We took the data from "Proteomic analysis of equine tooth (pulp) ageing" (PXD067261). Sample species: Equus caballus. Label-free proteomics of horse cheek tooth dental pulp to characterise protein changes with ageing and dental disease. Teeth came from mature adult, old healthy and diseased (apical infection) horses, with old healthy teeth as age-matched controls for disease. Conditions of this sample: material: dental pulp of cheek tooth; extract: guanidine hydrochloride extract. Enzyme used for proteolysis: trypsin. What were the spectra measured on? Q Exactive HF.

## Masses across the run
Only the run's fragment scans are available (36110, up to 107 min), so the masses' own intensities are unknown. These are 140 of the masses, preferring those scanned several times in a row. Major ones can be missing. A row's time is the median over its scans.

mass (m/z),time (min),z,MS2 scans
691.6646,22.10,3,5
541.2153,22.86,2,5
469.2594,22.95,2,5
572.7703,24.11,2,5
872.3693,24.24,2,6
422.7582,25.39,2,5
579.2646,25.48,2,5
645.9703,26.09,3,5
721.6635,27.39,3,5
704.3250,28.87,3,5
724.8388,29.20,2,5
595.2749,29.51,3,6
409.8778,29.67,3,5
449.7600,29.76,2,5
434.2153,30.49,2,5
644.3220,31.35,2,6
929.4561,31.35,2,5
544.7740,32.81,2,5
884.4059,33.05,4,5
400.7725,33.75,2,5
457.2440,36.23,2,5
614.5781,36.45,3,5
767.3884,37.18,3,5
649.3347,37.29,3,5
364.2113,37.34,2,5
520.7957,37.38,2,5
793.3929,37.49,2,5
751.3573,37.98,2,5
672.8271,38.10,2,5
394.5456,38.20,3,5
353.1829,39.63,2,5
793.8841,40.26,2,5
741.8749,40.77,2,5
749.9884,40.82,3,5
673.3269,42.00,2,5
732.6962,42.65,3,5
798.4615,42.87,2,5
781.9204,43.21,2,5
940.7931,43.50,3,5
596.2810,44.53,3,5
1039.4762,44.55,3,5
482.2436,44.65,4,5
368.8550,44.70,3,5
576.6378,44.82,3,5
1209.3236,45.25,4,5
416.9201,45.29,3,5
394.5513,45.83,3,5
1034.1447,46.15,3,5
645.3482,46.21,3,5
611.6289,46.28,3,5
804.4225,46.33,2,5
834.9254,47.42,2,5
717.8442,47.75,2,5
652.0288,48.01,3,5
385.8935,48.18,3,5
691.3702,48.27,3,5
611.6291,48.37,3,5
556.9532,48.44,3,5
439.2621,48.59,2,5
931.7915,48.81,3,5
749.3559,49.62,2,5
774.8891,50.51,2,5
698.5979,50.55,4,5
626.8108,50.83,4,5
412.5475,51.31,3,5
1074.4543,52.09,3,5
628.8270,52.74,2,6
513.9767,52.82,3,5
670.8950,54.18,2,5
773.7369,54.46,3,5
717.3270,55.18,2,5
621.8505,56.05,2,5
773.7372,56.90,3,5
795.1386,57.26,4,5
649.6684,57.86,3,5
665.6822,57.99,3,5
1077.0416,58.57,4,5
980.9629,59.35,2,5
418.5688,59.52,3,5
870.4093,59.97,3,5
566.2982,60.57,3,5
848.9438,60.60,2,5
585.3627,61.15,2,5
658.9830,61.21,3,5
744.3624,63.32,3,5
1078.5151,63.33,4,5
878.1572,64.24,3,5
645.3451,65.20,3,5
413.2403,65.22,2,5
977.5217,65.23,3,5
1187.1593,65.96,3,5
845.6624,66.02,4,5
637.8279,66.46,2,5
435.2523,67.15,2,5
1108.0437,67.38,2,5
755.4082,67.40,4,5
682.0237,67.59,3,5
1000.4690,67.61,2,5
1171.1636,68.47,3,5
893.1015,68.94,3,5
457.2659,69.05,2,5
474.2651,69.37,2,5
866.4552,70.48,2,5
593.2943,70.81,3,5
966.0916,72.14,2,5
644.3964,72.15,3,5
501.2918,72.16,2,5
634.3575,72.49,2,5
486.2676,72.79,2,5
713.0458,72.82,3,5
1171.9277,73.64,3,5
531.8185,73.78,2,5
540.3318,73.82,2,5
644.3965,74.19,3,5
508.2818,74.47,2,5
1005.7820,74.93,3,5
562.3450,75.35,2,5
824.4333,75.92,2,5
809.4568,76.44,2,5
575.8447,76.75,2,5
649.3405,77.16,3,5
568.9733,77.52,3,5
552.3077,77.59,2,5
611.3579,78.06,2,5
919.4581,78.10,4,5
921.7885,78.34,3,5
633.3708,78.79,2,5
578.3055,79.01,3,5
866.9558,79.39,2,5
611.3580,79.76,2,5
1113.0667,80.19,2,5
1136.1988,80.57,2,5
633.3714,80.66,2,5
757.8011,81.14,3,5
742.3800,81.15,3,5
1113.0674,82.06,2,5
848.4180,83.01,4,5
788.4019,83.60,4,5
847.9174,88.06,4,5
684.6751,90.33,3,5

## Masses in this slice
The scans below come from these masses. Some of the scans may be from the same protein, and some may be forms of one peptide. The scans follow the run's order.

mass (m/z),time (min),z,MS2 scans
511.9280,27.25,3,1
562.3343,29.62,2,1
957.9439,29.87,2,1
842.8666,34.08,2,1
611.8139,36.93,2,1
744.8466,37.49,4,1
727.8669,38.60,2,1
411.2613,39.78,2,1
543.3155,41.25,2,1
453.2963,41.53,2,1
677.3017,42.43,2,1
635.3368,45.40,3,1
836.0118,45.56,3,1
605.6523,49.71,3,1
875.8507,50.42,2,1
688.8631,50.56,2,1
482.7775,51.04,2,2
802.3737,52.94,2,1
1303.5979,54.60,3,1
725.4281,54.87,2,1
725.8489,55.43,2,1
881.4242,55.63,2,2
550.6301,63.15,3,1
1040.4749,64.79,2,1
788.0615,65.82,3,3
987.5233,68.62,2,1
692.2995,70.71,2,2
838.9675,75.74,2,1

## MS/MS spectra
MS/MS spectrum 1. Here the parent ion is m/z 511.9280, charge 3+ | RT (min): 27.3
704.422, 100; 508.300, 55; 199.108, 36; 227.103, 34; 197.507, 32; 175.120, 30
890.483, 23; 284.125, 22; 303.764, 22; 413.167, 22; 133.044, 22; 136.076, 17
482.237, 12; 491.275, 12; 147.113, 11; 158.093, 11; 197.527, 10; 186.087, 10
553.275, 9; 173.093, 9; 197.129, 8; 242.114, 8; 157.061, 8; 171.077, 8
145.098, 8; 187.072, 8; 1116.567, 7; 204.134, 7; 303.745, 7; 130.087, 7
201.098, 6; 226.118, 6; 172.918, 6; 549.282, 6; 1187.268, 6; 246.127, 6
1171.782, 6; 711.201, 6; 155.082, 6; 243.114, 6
Fragment matches: [(175.120, "y1 +R"), (508.300, "y4 +PHV"), (704.422, "y6 +PV"), (890.483, "y8 +GE"), (173.093, "b2 +AT"), (158.093, "y1-17"), (491.275, "y4-17"), (155.082, "b2-18"), (242.114, "b3-18"), (145.098, "a2"), (187.072, "int EG"), (197.129, "int PV"), (199.108, "int PE-28"), (227.103, "int PE"), (284.125, "int PEG"), (413.167, "int PEGE")]
Suggested sequence: ATSSAPEGEPVPHVR
Probability correct: 90%

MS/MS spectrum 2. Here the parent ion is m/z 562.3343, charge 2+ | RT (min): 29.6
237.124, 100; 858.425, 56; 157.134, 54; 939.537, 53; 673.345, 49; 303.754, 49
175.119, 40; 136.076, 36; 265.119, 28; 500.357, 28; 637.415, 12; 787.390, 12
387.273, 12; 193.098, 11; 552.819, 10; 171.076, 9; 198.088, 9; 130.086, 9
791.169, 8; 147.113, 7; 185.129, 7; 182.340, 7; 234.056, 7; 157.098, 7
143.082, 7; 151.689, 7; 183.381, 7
Fragment matches: [(175.119, "y1 +R"), (387.273, "y3 +IV"), (500.357, "y4 +L"), (637.415, "y5 +H"), (939.537, "y8 +SSQ"), (185.129, "b2 +AI"), (157.134, "a2")]
Suggested sequence: AISSQHLIVR
Probability correct: 99%

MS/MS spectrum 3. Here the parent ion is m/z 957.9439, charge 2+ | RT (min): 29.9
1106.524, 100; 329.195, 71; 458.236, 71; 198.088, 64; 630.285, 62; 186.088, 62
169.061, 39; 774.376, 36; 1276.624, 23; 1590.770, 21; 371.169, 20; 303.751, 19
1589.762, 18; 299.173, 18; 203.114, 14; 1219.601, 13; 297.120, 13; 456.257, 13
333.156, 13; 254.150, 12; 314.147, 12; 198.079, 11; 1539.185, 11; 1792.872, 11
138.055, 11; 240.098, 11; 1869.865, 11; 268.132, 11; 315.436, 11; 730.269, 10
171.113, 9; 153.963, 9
Fragment matches: none made
Suggested sequence: no peptide assigned

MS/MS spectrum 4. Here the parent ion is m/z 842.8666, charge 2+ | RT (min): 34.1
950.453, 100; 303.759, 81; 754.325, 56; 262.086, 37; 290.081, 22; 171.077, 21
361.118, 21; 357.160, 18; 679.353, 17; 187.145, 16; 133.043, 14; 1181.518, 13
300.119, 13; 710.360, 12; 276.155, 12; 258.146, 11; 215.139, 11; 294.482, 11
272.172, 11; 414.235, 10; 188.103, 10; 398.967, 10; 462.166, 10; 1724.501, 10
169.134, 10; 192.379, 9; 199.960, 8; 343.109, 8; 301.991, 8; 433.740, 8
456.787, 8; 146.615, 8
Fragment matches: [(276.155, "y2 +EK"), (754.325, "y6"), (950.453, "y8 +PV"), (1181.518, "y10 +AC[Carbamidomethyl]"), (215.139, "b2 +IT"), (258.146, "y2-18"), (357.160, "b3-18"), (187.145, "a2"), (343.109, "int C[Carbamidomethyl]EA-18"), (361.118, "int C[Carbamidomethyl]EA"), (462.166, "int TC[Carbamidomethyl]EA"), (133.043, "imm(C(cam))")]
Suggested sequence: ITC[Carbamidomethyl]EAC[Carbamidomethyl]PVGYEEEK
Probability correct: 90%

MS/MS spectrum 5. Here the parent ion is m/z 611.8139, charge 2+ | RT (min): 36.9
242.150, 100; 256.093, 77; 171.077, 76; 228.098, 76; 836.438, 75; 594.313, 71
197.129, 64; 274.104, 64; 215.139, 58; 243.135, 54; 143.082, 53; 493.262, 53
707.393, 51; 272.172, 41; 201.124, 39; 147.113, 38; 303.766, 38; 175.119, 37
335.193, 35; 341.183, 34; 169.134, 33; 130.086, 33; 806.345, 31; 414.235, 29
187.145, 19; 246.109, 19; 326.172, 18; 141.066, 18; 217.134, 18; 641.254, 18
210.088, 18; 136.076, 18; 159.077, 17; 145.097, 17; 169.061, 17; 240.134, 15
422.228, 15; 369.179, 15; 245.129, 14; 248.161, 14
Fragment matches: [(147.113, "y1 +K"), (248.161, "y2 +T"), (335.193, "y3 +S"), (422.228, "y4 +S"), (493.262, "y5 +A"), (594.313, "y6 +T"), (707.393, "y7 +L"), (836.438, "y8 +E"), (274.104, "b3 +DGT"), (130.086, "y1-17"), (256.093, "b3-18"), (369.179, "b4-18"), (246.109, "a3")]
Suggested sequence: DGTLELTASSTK
Probability correct: 99%

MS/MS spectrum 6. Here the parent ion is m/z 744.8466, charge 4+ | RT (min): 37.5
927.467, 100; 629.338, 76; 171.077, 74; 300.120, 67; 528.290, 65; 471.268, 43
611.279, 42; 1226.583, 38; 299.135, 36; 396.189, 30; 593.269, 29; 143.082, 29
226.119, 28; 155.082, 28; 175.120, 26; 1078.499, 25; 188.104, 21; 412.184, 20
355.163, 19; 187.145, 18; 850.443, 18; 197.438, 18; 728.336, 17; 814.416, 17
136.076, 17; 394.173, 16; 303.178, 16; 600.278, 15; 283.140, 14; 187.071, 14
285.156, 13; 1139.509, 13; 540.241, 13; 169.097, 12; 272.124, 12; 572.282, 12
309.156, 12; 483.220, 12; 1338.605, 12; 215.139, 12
Fragment matches: none made
Suggested sequence: not identified

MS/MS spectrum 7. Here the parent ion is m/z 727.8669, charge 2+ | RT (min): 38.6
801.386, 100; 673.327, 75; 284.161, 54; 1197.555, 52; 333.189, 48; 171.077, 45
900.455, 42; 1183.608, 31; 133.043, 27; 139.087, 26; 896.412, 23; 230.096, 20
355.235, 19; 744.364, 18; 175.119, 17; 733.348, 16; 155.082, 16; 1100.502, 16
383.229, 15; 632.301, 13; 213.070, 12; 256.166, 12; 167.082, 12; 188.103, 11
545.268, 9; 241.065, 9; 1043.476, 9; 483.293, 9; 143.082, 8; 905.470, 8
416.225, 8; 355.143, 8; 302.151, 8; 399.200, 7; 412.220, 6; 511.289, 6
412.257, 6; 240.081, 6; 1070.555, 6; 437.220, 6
Fragment matches: [(175.119, "y1 +R"), (416.225, "y4 +P[Oxidation]GA"), (673.327, "y7 +P[Oxidation]GS"), (744.364, "y8 +A"), (801.386, "y9 +G"), (900.455, "y10 +V"), (1070.555, "y12 +GL"), (1183.608, "y13 +P[Oxidation]"), (399.200, "y4-17"), (284.161, "int P[Oxidation]GL"), (383.229, "int VP[Oxidation]GL"), (511.289, "int P[Oxidation]GLVGA")]
Suggested sequence: DGVP[Oxidation]GLVGAP[Oxidation]GSP[Oxidation]GAR
Probability correct: 75%

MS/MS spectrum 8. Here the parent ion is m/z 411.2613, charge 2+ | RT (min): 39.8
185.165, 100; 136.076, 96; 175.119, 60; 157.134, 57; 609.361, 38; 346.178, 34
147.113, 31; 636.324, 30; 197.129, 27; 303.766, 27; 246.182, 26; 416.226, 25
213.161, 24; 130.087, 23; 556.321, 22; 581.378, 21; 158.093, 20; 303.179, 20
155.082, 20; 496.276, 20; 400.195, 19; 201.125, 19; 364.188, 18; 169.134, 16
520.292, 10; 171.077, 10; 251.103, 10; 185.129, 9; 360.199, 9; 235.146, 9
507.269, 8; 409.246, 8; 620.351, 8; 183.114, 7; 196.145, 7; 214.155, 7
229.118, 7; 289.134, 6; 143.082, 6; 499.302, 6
Fragment matches: [(147.113, "y1 +K"), (246.182, "y2 +V"), (409.246, "y3 +Y"), (496.276, "y4 +S"), (609.361, "y5 +L"), (213.161, "b2 +LV"), (130.087, "y1-17"), (185.165, "a2"), (346.178, "int LSY-18"), (364.188, "int LSY"), (136.076, "imm(Y)")]
Suggested sequence: LVLSYVK
Probability correct: 99%

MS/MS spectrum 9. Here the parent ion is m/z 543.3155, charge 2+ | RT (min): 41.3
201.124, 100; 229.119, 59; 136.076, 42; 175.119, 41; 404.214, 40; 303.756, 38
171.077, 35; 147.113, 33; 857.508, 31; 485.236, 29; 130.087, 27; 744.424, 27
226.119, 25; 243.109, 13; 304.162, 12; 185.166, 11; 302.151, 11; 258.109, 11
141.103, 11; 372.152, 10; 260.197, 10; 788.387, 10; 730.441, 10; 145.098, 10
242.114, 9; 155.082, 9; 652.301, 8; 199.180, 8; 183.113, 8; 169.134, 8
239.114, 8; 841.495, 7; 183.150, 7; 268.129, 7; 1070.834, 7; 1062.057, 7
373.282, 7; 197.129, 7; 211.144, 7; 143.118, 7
Fragment matches: [(147.113, "y1 +K"), (260.197, "y2 +I"), (373.282, "y3 +L"), (744.424, "y6 +NQE"), (857.508, "y7 +L"), (229.119, "b2 +VE"), (130.087, "y1-17"), (201.124, "a2"), (372.152, "int NQE"), (485.236, "int ELNQ")]
Suggested sequence: VELNQELIK
Probability correct: 98%

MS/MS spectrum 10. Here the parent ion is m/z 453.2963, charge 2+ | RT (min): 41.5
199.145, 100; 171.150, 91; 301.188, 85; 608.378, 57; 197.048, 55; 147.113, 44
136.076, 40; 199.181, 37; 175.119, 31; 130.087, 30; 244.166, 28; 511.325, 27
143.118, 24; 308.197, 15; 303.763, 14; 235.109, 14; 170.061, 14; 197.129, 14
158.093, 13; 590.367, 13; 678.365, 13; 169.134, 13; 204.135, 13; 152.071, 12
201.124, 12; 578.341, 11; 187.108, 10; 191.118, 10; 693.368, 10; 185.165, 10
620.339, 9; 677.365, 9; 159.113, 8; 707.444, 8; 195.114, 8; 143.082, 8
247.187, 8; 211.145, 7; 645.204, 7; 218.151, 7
Fragment matches: [(147.113, "y1 +K"), (204.135, "y2 +G"), (301.188, "y3 +P"), (511.325, "y5 +PL"), (608.378, "y6 +P"), (707.444, "y7 +V"), (199.145, "b2 +VV"), (130.087, "y1-17"), (187.108, "y2-17"), (171.150, "a2"), (169.134, "int VP-28"), (195.114, "int PP"), (197.129, "int VP"), (211.145, "int PL"), (308.197, "int PPL")]
Suggested sequence: VVVPPLPGK
Probability correct: 99%

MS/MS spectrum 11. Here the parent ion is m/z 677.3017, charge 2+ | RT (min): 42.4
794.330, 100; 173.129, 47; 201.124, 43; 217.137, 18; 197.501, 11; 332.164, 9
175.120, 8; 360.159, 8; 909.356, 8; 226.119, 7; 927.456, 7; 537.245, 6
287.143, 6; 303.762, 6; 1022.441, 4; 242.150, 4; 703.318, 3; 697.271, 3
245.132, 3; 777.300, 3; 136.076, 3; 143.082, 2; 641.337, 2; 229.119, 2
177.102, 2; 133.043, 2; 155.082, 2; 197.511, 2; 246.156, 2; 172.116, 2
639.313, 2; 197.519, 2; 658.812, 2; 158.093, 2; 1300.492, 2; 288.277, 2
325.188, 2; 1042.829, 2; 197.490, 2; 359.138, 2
Fragment matches: [(175.120, "y1 +R"), (537.245, "y4 +TTC[Carbamidomethyl]"), (697.271, "y5 +C[Carbamidomethyl]"), (794.330, "y6 +P"), (909.356, "y7 +D"), (1022.441, "y8 +I"), (201.124, "b2 +SL"), (332.164, "b3 +M"), (158.093, "y1-17"), (777.300, "y6-17"), (639.313, "b6-18"), (173.129, "a2"), (217.137, "int LM-28"), (229.119, "int ID"), (245.132, "int LM"), (359.138, "int PC[Carbamidomethyl]T"), (360.159, "int MID"), (133.043, "imm(C(cam))")]
Suggested sequence: SLMIDPC[Carbamidomethyl]TTC[Carbamidomethyl]R
Probability correct: 99%

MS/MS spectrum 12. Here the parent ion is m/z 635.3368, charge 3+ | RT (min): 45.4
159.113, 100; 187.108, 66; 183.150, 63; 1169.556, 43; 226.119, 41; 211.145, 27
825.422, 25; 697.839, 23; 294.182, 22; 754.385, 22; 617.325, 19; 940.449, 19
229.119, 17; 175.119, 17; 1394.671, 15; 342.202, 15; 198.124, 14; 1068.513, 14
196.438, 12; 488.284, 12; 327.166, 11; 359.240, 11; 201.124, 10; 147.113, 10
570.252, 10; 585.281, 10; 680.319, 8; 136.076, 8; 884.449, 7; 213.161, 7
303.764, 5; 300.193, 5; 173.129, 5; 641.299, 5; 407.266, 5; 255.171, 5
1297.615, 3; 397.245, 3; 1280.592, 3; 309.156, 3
Fragment matches: [(175.119, "y1 +R"), (359.240, "y3 +AL"), (488.284, "y4 +E"), (617.325, "y5 +E"), (754.385, "y6 +H"), (825.422, "y7 +A"), (940.449, "y8 +D"), (1068.513, "y9 +Q"), (1169.556, "y10 +T"), (585.281, "y10^2+"), (1297.615, "y11 +Q"), (1394.671, "y12 +P"), (697.839, "y12^2+"), (187.108, "b2 +SV"), (300.193, "b3 +L"), (397.245, "b4 +P"), (1280.592, "y11-17"), (159.113, "a2"), (183.150, "int LP-28"), (198.124, "int PQ-28"), (211.145, "int LP"), (213.161, "int VL"), (226.119, "int PQ"), (309.156, "int PQT-18"), (327.166, "int PQT"), (570.252, "int PQTQD")]
Suggested sequence: SVLPIPQTQDAHEEALR
Probability correct: 99%

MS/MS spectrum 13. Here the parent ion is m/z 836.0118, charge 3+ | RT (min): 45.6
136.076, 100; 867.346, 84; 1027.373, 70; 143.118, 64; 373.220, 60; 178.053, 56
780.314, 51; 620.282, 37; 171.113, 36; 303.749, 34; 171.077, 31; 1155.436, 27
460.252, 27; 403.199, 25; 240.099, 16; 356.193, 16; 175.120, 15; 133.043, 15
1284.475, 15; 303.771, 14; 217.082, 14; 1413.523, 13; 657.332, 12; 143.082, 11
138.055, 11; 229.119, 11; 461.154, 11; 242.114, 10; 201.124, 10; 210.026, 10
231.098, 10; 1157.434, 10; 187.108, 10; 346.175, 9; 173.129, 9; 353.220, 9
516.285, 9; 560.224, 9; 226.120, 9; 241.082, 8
Fragment matches: [(175.120, "y1 +R"), (373.220, "y3 +PT"), (460.252, "y4 +S"), (620.282, "y5 +C[Carbamidomethyl]"), (780.314, "y6 +C[Carbamidomethyl]"), (867.346, "y7 +S"), (1027.373, "y8 +C[Carbamidomethyl]"), (1155.436, "y9 +Q"), (1284.475, "y10 +E"), (1413.523, "y11 +E"), (171.113, "b2 +AV"), (356.193, "y3-17"), (403.199, "b4-18"), (516.285, "b5-18"), (143.118, "a2"), (173.129, "int SI-28"), (201.124, "int SI"), (217.082, "int DT"), (229.119, "int ID"), (231.098, "int TE"), (461.154, "int DTED"), (133.043, "imm(C(cam))"), (136.076, "imm(Y)")]
Suggested sequence: AVYSIDTEDVEEQC[Carbamidomethyl]SC[Carbamidomethyl]C[Carbamidomethyl]SPTR
Probability correct: 99%

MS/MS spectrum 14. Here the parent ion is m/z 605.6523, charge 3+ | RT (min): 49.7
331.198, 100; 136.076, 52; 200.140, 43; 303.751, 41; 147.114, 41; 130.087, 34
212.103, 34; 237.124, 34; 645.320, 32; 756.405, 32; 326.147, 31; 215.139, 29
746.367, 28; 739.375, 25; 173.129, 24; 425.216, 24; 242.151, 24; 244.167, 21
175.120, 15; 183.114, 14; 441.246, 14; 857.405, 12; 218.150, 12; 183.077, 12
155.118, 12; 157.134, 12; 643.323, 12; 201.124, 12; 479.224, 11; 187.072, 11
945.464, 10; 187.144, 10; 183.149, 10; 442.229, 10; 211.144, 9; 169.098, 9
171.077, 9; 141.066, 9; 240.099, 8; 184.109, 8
Fragment matches: [(147.114, "y1 +K"), (331.198, "y3 +PS"), (645.320, "y6 +GEQ"), (746.367, "y7 +T"), (945.464, "y9 +AQ"), (643.323, "b6"), (756.405, "b7 +L"), (130.087, "y1-17"), (441.246, "y4-18"), (442.229, "y4-17"), (857.405, "y8-17"), (739.375, "b7-17"), (326.147, "int PNN"), (425.216, "int PNNV")]
Suggested sequence: FPNNVALIAQTGEQPSK at M+1
Probability correct: 90%

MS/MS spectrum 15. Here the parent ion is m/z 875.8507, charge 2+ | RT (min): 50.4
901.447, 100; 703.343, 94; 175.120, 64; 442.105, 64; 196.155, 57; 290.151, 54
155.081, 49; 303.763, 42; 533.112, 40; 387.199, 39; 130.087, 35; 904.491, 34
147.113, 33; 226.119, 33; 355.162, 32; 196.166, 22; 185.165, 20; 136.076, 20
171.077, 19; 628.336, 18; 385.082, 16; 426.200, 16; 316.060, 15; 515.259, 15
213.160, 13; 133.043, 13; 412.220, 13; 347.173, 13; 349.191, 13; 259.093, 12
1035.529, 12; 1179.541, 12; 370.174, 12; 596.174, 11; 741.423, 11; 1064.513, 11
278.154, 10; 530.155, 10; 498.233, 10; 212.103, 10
Fragment matches: [(147.113, "y1 +K"), (278.154, "y2 +M"), (349.191, "y3 +A"), (703.343, "y6 +PQE"), (901.447, "y8 +PT"), (1064.513, "y9 +Y"), (316.060, "b3 +C[Pyro-carbamidomethyl]GD"), (533.112, "b5 +C[Carbamidomethyl]G"), (130.087, "y1-17"), (212.103, "int GPG"), (355.162, "int PQE"), (426.200, "int PQEA"), (133.043, "imm(C(cam))"), (136.076, "imm(Y)")]
Suggested sequence: C[Pyro-carbamidomethyl]GDC[Carbamidomethyl]GPGYPTPQEAMK
Probability correct: 70%

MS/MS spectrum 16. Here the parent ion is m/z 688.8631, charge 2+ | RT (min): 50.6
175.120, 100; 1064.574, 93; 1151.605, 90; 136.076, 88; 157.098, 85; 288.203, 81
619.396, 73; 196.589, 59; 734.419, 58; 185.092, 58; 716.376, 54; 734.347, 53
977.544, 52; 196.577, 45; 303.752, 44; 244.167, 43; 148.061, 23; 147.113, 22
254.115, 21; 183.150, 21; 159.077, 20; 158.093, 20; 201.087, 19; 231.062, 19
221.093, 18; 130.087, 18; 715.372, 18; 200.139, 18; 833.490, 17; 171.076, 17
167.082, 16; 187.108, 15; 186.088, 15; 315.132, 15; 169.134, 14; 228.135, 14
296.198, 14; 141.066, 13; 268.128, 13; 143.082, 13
Fragment matches: [(175.120, "y1 +R"), (288.203, "y2 +I"), (619.396, "y5 +AFI"), (734.419, "y6 +D"), (833.490, "y7 +V"), (977.544, "y9 +GS"), (1064.574, "y10 +S"), (1151.605, "y11 +S"), (158.093, "y1-17")]
Suggested sequence: GAPSSGSVDAFIIR
Probability correct: 99%

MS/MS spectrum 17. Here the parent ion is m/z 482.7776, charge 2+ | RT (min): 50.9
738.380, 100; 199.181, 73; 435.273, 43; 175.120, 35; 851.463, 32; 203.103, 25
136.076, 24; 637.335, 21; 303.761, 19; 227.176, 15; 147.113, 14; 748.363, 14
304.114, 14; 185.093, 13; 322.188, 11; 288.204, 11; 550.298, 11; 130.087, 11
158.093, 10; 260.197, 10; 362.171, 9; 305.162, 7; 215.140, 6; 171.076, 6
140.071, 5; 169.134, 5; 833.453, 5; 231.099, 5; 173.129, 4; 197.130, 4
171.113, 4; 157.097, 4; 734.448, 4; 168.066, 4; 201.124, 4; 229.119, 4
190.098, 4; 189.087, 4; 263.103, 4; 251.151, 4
Fragment matches: [(175.120, "y1 +R"), (322.188, "y2 +F"), (435.273, "y3 +L"), (550.298, "y4 +D"), (637.335, "y5 +S"), (738.380, "y6 +T"), (851.463, "y7 +L"), (227.176, "b2 +IL"), (158.093, "y1-17"), (305.162, "y2-17"), (833.453, "y7-18"), (199.181, "a2"), (171.076, "int TS-18"), (189.087, "int TS"), (197.130, "int LT-18"), (201.124, "int DL-28"), (215.140, "int LT"), (229.119, "int DL"), (304.114, "int TSD")]
Suggested sequence: ILTSDLFR
Probability correct: 99%

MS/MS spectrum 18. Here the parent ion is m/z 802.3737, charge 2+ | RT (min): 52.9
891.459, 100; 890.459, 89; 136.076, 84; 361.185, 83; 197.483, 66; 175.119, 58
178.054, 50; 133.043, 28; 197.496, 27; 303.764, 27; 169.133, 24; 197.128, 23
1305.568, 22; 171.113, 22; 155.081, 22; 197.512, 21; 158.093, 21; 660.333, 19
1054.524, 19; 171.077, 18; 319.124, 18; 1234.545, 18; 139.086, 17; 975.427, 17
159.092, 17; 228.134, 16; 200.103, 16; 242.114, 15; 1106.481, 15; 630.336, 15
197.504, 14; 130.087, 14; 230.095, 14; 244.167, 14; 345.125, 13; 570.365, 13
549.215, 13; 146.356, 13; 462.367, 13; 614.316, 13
Fragment matches: none made
Suggested sequence: not identified

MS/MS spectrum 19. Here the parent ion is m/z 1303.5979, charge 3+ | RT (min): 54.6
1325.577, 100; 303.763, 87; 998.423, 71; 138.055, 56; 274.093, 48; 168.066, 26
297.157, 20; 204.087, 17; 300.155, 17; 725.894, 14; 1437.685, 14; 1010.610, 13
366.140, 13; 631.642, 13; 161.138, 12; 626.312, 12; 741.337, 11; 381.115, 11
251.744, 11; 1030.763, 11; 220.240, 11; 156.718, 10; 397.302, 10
Fragment matches: [(626.312, "y5"), (741.337, "y6 +D"), (998.423, "y8 +PC[Carbamidomethyl]"), (1325.577, "y11 +PTE"), (300.155, "b3 +GEI"), (297.157, "int PAQ")]
Suggested sequence: GEIIEDSATQLGDQDDTQEPAQAAVPTEPC[Carbamidomethyl]DNTTYK at M+1
Probability correct: 55%

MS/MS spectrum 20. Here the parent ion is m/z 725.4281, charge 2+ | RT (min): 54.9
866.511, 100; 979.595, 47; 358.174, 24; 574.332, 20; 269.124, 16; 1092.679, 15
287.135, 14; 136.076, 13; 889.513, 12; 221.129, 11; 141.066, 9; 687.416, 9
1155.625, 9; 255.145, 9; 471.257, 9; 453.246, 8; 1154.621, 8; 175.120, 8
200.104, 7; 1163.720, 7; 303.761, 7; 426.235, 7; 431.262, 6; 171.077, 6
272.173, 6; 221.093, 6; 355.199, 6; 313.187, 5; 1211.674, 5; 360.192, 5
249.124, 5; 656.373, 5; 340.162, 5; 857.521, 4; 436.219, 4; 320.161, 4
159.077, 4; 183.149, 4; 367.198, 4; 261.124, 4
Fragment matches: [(175.120, "y1 +R"), (272.173, "y2 +P"), (656.373, "y6"), (866.511, "y8 +PI"), (979.595, "y9 +L"), (1092.679, "y10 +I"), (1163.720, "y11 +A"), (159.077, "b2 +GT"), (287.135, "b3 +Q"), (358.174, "b4 +A"), (471.257, "b5 +I"), (255.145, "y2-17"), (141.066, "b2-18"), (269.124, "b3-18"), (340.162, "b4-18"), (453.246, "b5-18"), (200.104, "int QA"), (313.187, "int QAI")]
Suggested sequence: GTQAILPISSPIPR
Probability correct: 99%

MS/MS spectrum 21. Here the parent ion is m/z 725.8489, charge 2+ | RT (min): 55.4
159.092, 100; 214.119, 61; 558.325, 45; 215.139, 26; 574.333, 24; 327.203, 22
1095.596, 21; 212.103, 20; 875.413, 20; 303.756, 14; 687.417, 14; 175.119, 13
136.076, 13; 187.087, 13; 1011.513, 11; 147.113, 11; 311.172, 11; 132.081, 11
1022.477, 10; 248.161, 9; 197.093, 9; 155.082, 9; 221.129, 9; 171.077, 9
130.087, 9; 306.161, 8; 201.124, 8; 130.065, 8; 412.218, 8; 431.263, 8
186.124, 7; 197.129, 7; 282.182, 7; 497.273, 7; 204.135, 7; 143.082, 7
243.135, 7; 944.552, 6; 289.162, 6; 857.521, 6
Fragment matches: [(147.113, "y1 +K"), (248.161, "y2 +T"), (558.325, "y5 +PNV"), (875.413, "y8 +SDD"), (1022.477, "y9 +F"), (243.135, "b2 +EL"), (130.087, "y1-17"), (215.139, "a2"), (311.172, "int PNV"), (412.218, "int PNVT"), (159.092, "imm(W)")]
Suggested sequence: ELWFSDDPNVTK
Probability correct: 99%

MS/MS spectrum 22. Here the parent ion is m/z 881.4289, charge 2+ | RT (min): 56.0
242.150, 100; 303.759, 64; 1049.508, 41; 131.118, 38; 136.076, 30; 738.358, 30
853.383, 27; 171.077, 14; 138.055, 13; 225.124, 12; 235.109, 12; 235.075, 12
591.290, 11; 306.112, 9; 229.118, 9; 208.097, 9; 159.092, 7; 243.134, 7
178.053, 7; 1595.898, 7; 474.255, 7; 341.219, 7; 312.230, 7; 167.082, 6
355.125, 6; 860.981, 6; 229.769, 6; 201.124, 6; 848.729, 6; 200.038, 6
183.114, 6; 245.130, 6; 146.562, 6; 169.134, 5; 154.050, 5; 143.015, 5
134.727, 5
Fragment matches: [(591.290, "y5"), (738.358, "y6 +F"), (853.383, "y7 +D"), (1049.508, "y9 +PV"), (242.150, "b2 +LQ"), (341.219, "b3 +V"), (225.124, "b2-17"), (201.124, "int VE-28"), (229.118, "int VE"), (159.092, "imm(W)")]
Suggested sequence: LQVEENPVDFGNSWK
Probability correct: 90%

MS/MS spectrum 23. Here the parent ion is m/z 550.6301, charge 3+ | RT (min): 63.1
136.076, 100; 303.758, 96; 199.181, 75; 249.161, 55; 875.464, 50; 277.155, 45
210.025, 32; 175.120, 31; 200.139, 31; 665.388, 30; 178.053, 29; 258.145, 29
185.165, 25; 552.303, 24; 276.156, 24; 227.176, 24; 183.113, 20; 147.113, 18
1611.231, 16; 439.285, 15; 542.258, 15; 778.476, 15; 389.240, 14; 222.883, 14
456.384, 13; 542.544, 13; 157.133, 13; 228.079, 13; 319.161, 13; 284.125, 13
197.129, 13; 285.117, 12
Fragment matches: [(147.113, "y1 +K"), (276.156, "y2 +E"), (389.240, "y3 +L"), (552.303, "y4 +Y"), (665.388, "y5 +L"), (778.476, "y6 +L"), (542.258, "b5"), (258.145, "y2-18"), (200.139, "a2"), (136.076, "imm(Y)")]
Suggested sequence: NLDQASGSVLLYLEK
Probability correct: 99%

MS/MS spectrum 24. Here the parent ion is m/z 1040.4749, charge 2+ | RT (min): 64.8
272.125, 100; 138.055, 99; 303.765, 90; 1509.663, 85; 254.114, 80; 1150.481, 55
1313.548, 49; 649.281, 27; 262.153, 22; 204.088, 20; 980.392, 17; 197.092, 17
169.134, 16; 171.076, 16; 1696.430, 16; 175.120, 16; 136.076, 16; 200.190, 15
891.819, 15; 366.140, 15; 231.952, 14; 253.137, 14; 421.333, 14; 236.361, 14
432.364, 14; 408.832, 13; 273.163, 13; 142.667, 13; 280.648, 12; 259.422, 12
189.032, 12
Fragment matches: [(175.120, "y1 +R"), (262.153, "y2 +S"), (649.281, "y5 +EEE"), (980.392, "y8 +SED"), (1150.481, "y10 +GL"), (1313.548, "y11 +Y"), (1509.663, "y13 +PV"), (272.125, "b3 +[Acetyl]-ATG"), (197.092, "b2-18"), (254.114, "b3-18"), (136.076, "imm(Y)")]
Suggested sequence: [Acetyl]-ATGLGEPVYGLSEDEEESR
Probability correct: 90%

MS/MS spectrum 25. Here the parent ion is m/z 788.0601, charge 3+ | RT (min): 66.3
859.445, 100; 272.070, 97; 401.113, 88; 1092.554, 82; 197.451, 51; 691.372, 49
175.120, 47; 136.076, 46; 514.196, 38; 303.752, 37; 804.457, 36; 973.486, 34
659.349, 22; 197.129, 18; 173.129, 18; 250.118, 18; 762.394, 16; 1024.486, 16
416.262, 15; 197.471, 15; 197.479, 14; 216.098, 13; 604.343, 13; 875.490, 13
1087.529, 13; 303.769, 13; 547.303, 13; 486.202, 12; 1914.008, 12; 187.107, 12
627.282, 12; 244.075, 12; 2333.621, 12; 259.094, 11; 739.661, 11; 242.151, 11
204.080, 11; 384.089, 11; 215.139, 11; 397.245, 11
Fragment matches: [(175.120, "y1 +R"), (416.262, "y3 +IQ"), (604.343, "y5 +ST"), (691.372, "y6 +S"), (804.457, "y7 +L"), (875.490, "y8 +A"), (1092.554, "y10 +GC[Carbamidomethyl]"), (762.394, "y14^2+"), (1024.486, "b10")]
Suggested sequence: FLHDPAASQGFVGC[Carbamidomethyl]ALSSTIQR
Probability correct: 90%

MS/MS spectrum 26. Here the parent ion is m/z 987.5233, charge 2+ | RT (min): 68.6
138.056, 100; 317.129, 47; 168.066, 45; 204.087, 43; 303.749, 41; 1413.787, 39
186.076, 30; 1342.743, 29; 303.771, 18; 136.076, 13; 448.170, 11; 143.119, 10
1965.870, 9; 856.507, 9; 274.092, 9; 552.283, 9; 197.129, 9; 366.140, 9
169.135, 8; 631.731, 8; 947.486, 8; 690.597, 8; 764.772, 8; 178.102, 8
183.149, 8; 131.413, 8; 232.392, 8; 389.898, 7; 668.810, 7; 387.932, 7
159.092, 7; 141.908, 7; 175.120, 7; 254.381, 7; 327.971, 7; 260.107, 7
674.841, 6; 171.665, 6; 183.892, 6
Fragment matches: [(175.120, "y1 +R"), (856.507, "y7"), (1342.743, "y13"), (1413.787, "y14 +A"), (260.107, "b2 +C[Carbamidomethyl]V"), (317.129, "b3 +G"), (448.170, "b4 +M")]
Suggested sequence: C[Carbamidomethyl]VGMIAGGTGITPMLQVIR
Probability correct: 90%

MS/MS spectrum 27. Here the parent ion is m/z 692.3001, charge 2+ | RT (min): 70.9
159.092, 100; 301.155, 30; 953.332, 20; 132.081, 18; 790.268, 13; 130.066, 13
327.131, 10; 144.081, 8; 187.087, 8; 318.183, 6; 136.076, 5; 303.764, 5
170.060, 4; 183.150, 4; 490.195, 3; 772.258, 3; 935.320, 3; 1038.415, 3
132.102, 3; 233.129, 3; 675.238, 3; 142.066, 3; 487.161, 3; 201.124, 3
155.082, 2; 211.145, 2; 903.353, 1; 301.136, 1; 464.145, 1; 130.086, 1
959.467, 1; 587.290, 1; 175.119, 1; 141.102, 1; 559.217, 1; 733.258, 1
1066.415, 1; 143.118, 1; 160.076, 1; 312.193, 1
Fragment matches: [(132.102, "y1 +L"), (318.183, "y2 +W"), (490.195, "b5"), (953.332, "b9"), (1066.415, "b10 +I"), (733.258, "b7-18"), (935.320, "b9-18"), (233.129, "a2"), (155.082, "int PG"), (327.131, "int PGGD"), (464.145, "int DC[Carbamidomethyl]TS"), (487.161, "int PGGDC[Carbamidomethyl]"), (136.076, "imm(Y)"), (159.092, "imm(W)")]
Suggested sequence: YPGGDC[Carbamidomethyl]TSDIWL
Probability correct: 90%

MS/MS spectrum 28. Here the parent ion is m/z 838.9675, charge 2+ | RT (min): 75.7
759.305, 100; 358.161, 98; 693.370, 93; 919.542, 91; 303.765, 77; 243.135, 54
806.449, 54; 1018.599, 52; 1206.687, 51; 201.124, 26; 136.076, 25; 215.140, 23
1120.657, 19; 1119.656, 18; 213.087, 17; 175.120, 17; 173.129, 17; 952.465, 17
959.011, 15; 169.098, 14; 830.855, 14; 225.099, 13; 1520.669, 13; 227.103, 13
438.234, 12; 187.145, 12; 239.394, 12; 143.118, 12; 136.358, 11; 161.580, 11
Fragment matches: [(175.120, "y1 +R"), (693.370, "y6"), (806.449, "y7 +L"), (919.542, "y8 +L"), (1018.599, "y9 +V"), (1119.656, "y10 +T"), (1206.687, "y11 +S"), (243.135, "b2 +IE"), (358.161, "b3 +D"), (215.140, "a2"), (173.129, "int LS-28"), (201.124, "int LS"), (1120.657, "y10 13C")]
Suggested sequence: IEDLSTVLLGNSFLR
Probability correct: 99%

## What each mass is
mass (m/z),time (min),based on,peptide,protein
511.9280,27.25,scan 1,ATSSAPEGEPVPHVR,AIFM1
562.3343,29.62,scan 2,AISSQHLIVR,EPB42
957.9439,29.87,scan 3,unknown,-
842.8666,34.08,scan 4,ITC[Carbamidomethyl]EAC[Carbamidomethyl]PVGYEEEK,VWF
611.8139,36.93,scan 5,DGTLELTASSTK,EPB42
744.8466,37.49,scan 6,unknown,-
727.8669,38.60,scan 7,DGVP[Oxidation]GLVGAP[Oxidation]GSP[Oxidation]GAR (uncertain),"COL21A1, if the peptide is right"
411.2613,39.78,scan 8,LVLSYVK,IGF2R
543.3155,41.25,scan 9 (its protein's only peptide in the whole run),VELNQELIK,TRIM25 (rests on one peptide)
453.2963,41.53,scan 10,VVVPPLPGK,SNX3
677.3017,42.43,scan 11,SLMIDPC[Carbamidomethyl]TTC[Carbamidomethyl]R,VWF
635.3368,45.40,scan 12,SVLPIPQTQDAHEEALR,EPB42
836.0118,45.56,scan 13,AVYSIDTEDVEEQC[Carbamidomethyl]SC[Carbamidomethyl]C[Carbamidomethyl]SPTR,VWF
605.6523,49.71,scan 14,FPNNVALIAQTGEQPSK at M+1,EPB42
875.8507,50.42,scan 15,C[Pyro-carbamidomethyl]GDC[Carbamidomethyl]GPGYPTPQEAMK (uncertain),"SELENBP1, if the peptide is right"
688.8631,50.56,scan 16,GAPSSGSVDAFIIR,IGF2R
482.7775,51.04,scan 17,ILTSDLFR,VWF
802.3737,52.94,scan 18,unknown,-
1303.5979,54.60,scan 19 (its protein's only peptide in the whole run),GEIIEDSATQLGDQDDTQEPAQAAVPTEPC[Carbamidomethyl]DNTTYK at M+1 (uncertain),"NDUFV3, if the peptide is right (rests on one peptide)"
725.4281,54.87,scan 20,GTQAILPISSPIPR,EPB42
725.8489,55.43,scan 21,ELWFSDDPNVTK,AIFM1
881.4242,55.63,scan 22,LQVEENPVDFGNSWK,VWF
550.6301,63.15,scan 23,NLDQASGSVLLYLEK,ADID
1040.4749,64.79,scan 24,[Acetyl]-ATGLGEPVYGLSEDEEESR,NEDD4L
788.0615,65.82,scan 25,FLHDPAASQGFVGC[Carbamidomethyl]ALSSTIQR,SELENBP1
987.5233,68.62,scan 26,C[Carbamidomethyl]VGMIAGGTGITPMLQVIR,CYB5R3
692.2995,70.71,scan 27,YPGGDC[Carbamidomethyl]TSDIWL,SELENBP1
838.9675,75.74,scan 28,IEDLSTVLLGNSFLR,VWF

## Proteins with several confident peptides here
- Scans 1 and 21: 2 peptides of Apoptosis-inducing factor 1, mitochondrial (AIFM1, F6WXF6). These scans cover residues 113-127 and 178-189 of its 625 residues.
- Scans 2, 5, 12, 14 and 20: 5 peptides of Protein 4.2 (EPB42, F6ZDW1). These scans cover residues 32-41, 59-75, 78-91, 234-250 and 413-424 of its 721 residues.
- Scans 4, 11, 13, 17, 22 and 28: 6 peptides of von Willebrand factor (VWF, A0A9L0R734). These scans cover residues 1127-1141, 1177-1184, 1970-1984, 2709-2719, 2737-2750 and 2873-2893 of its 2928 residues.
- Scans 8 and 16: 2 peptides of Cation-independent mannose-6-phosphate receptor (IGF2R, F6VWA8). These scans cover residues 240-246 and 1005-1018 of its 2472 residues.
- Scans 25 and 27: 2 peptides of Methanethiol oxidase (SELENBP1, A0A5F5PKV5). These scans cover residues 281-302 and 487-498 of its 498 residues. Scan 15 may belong here too.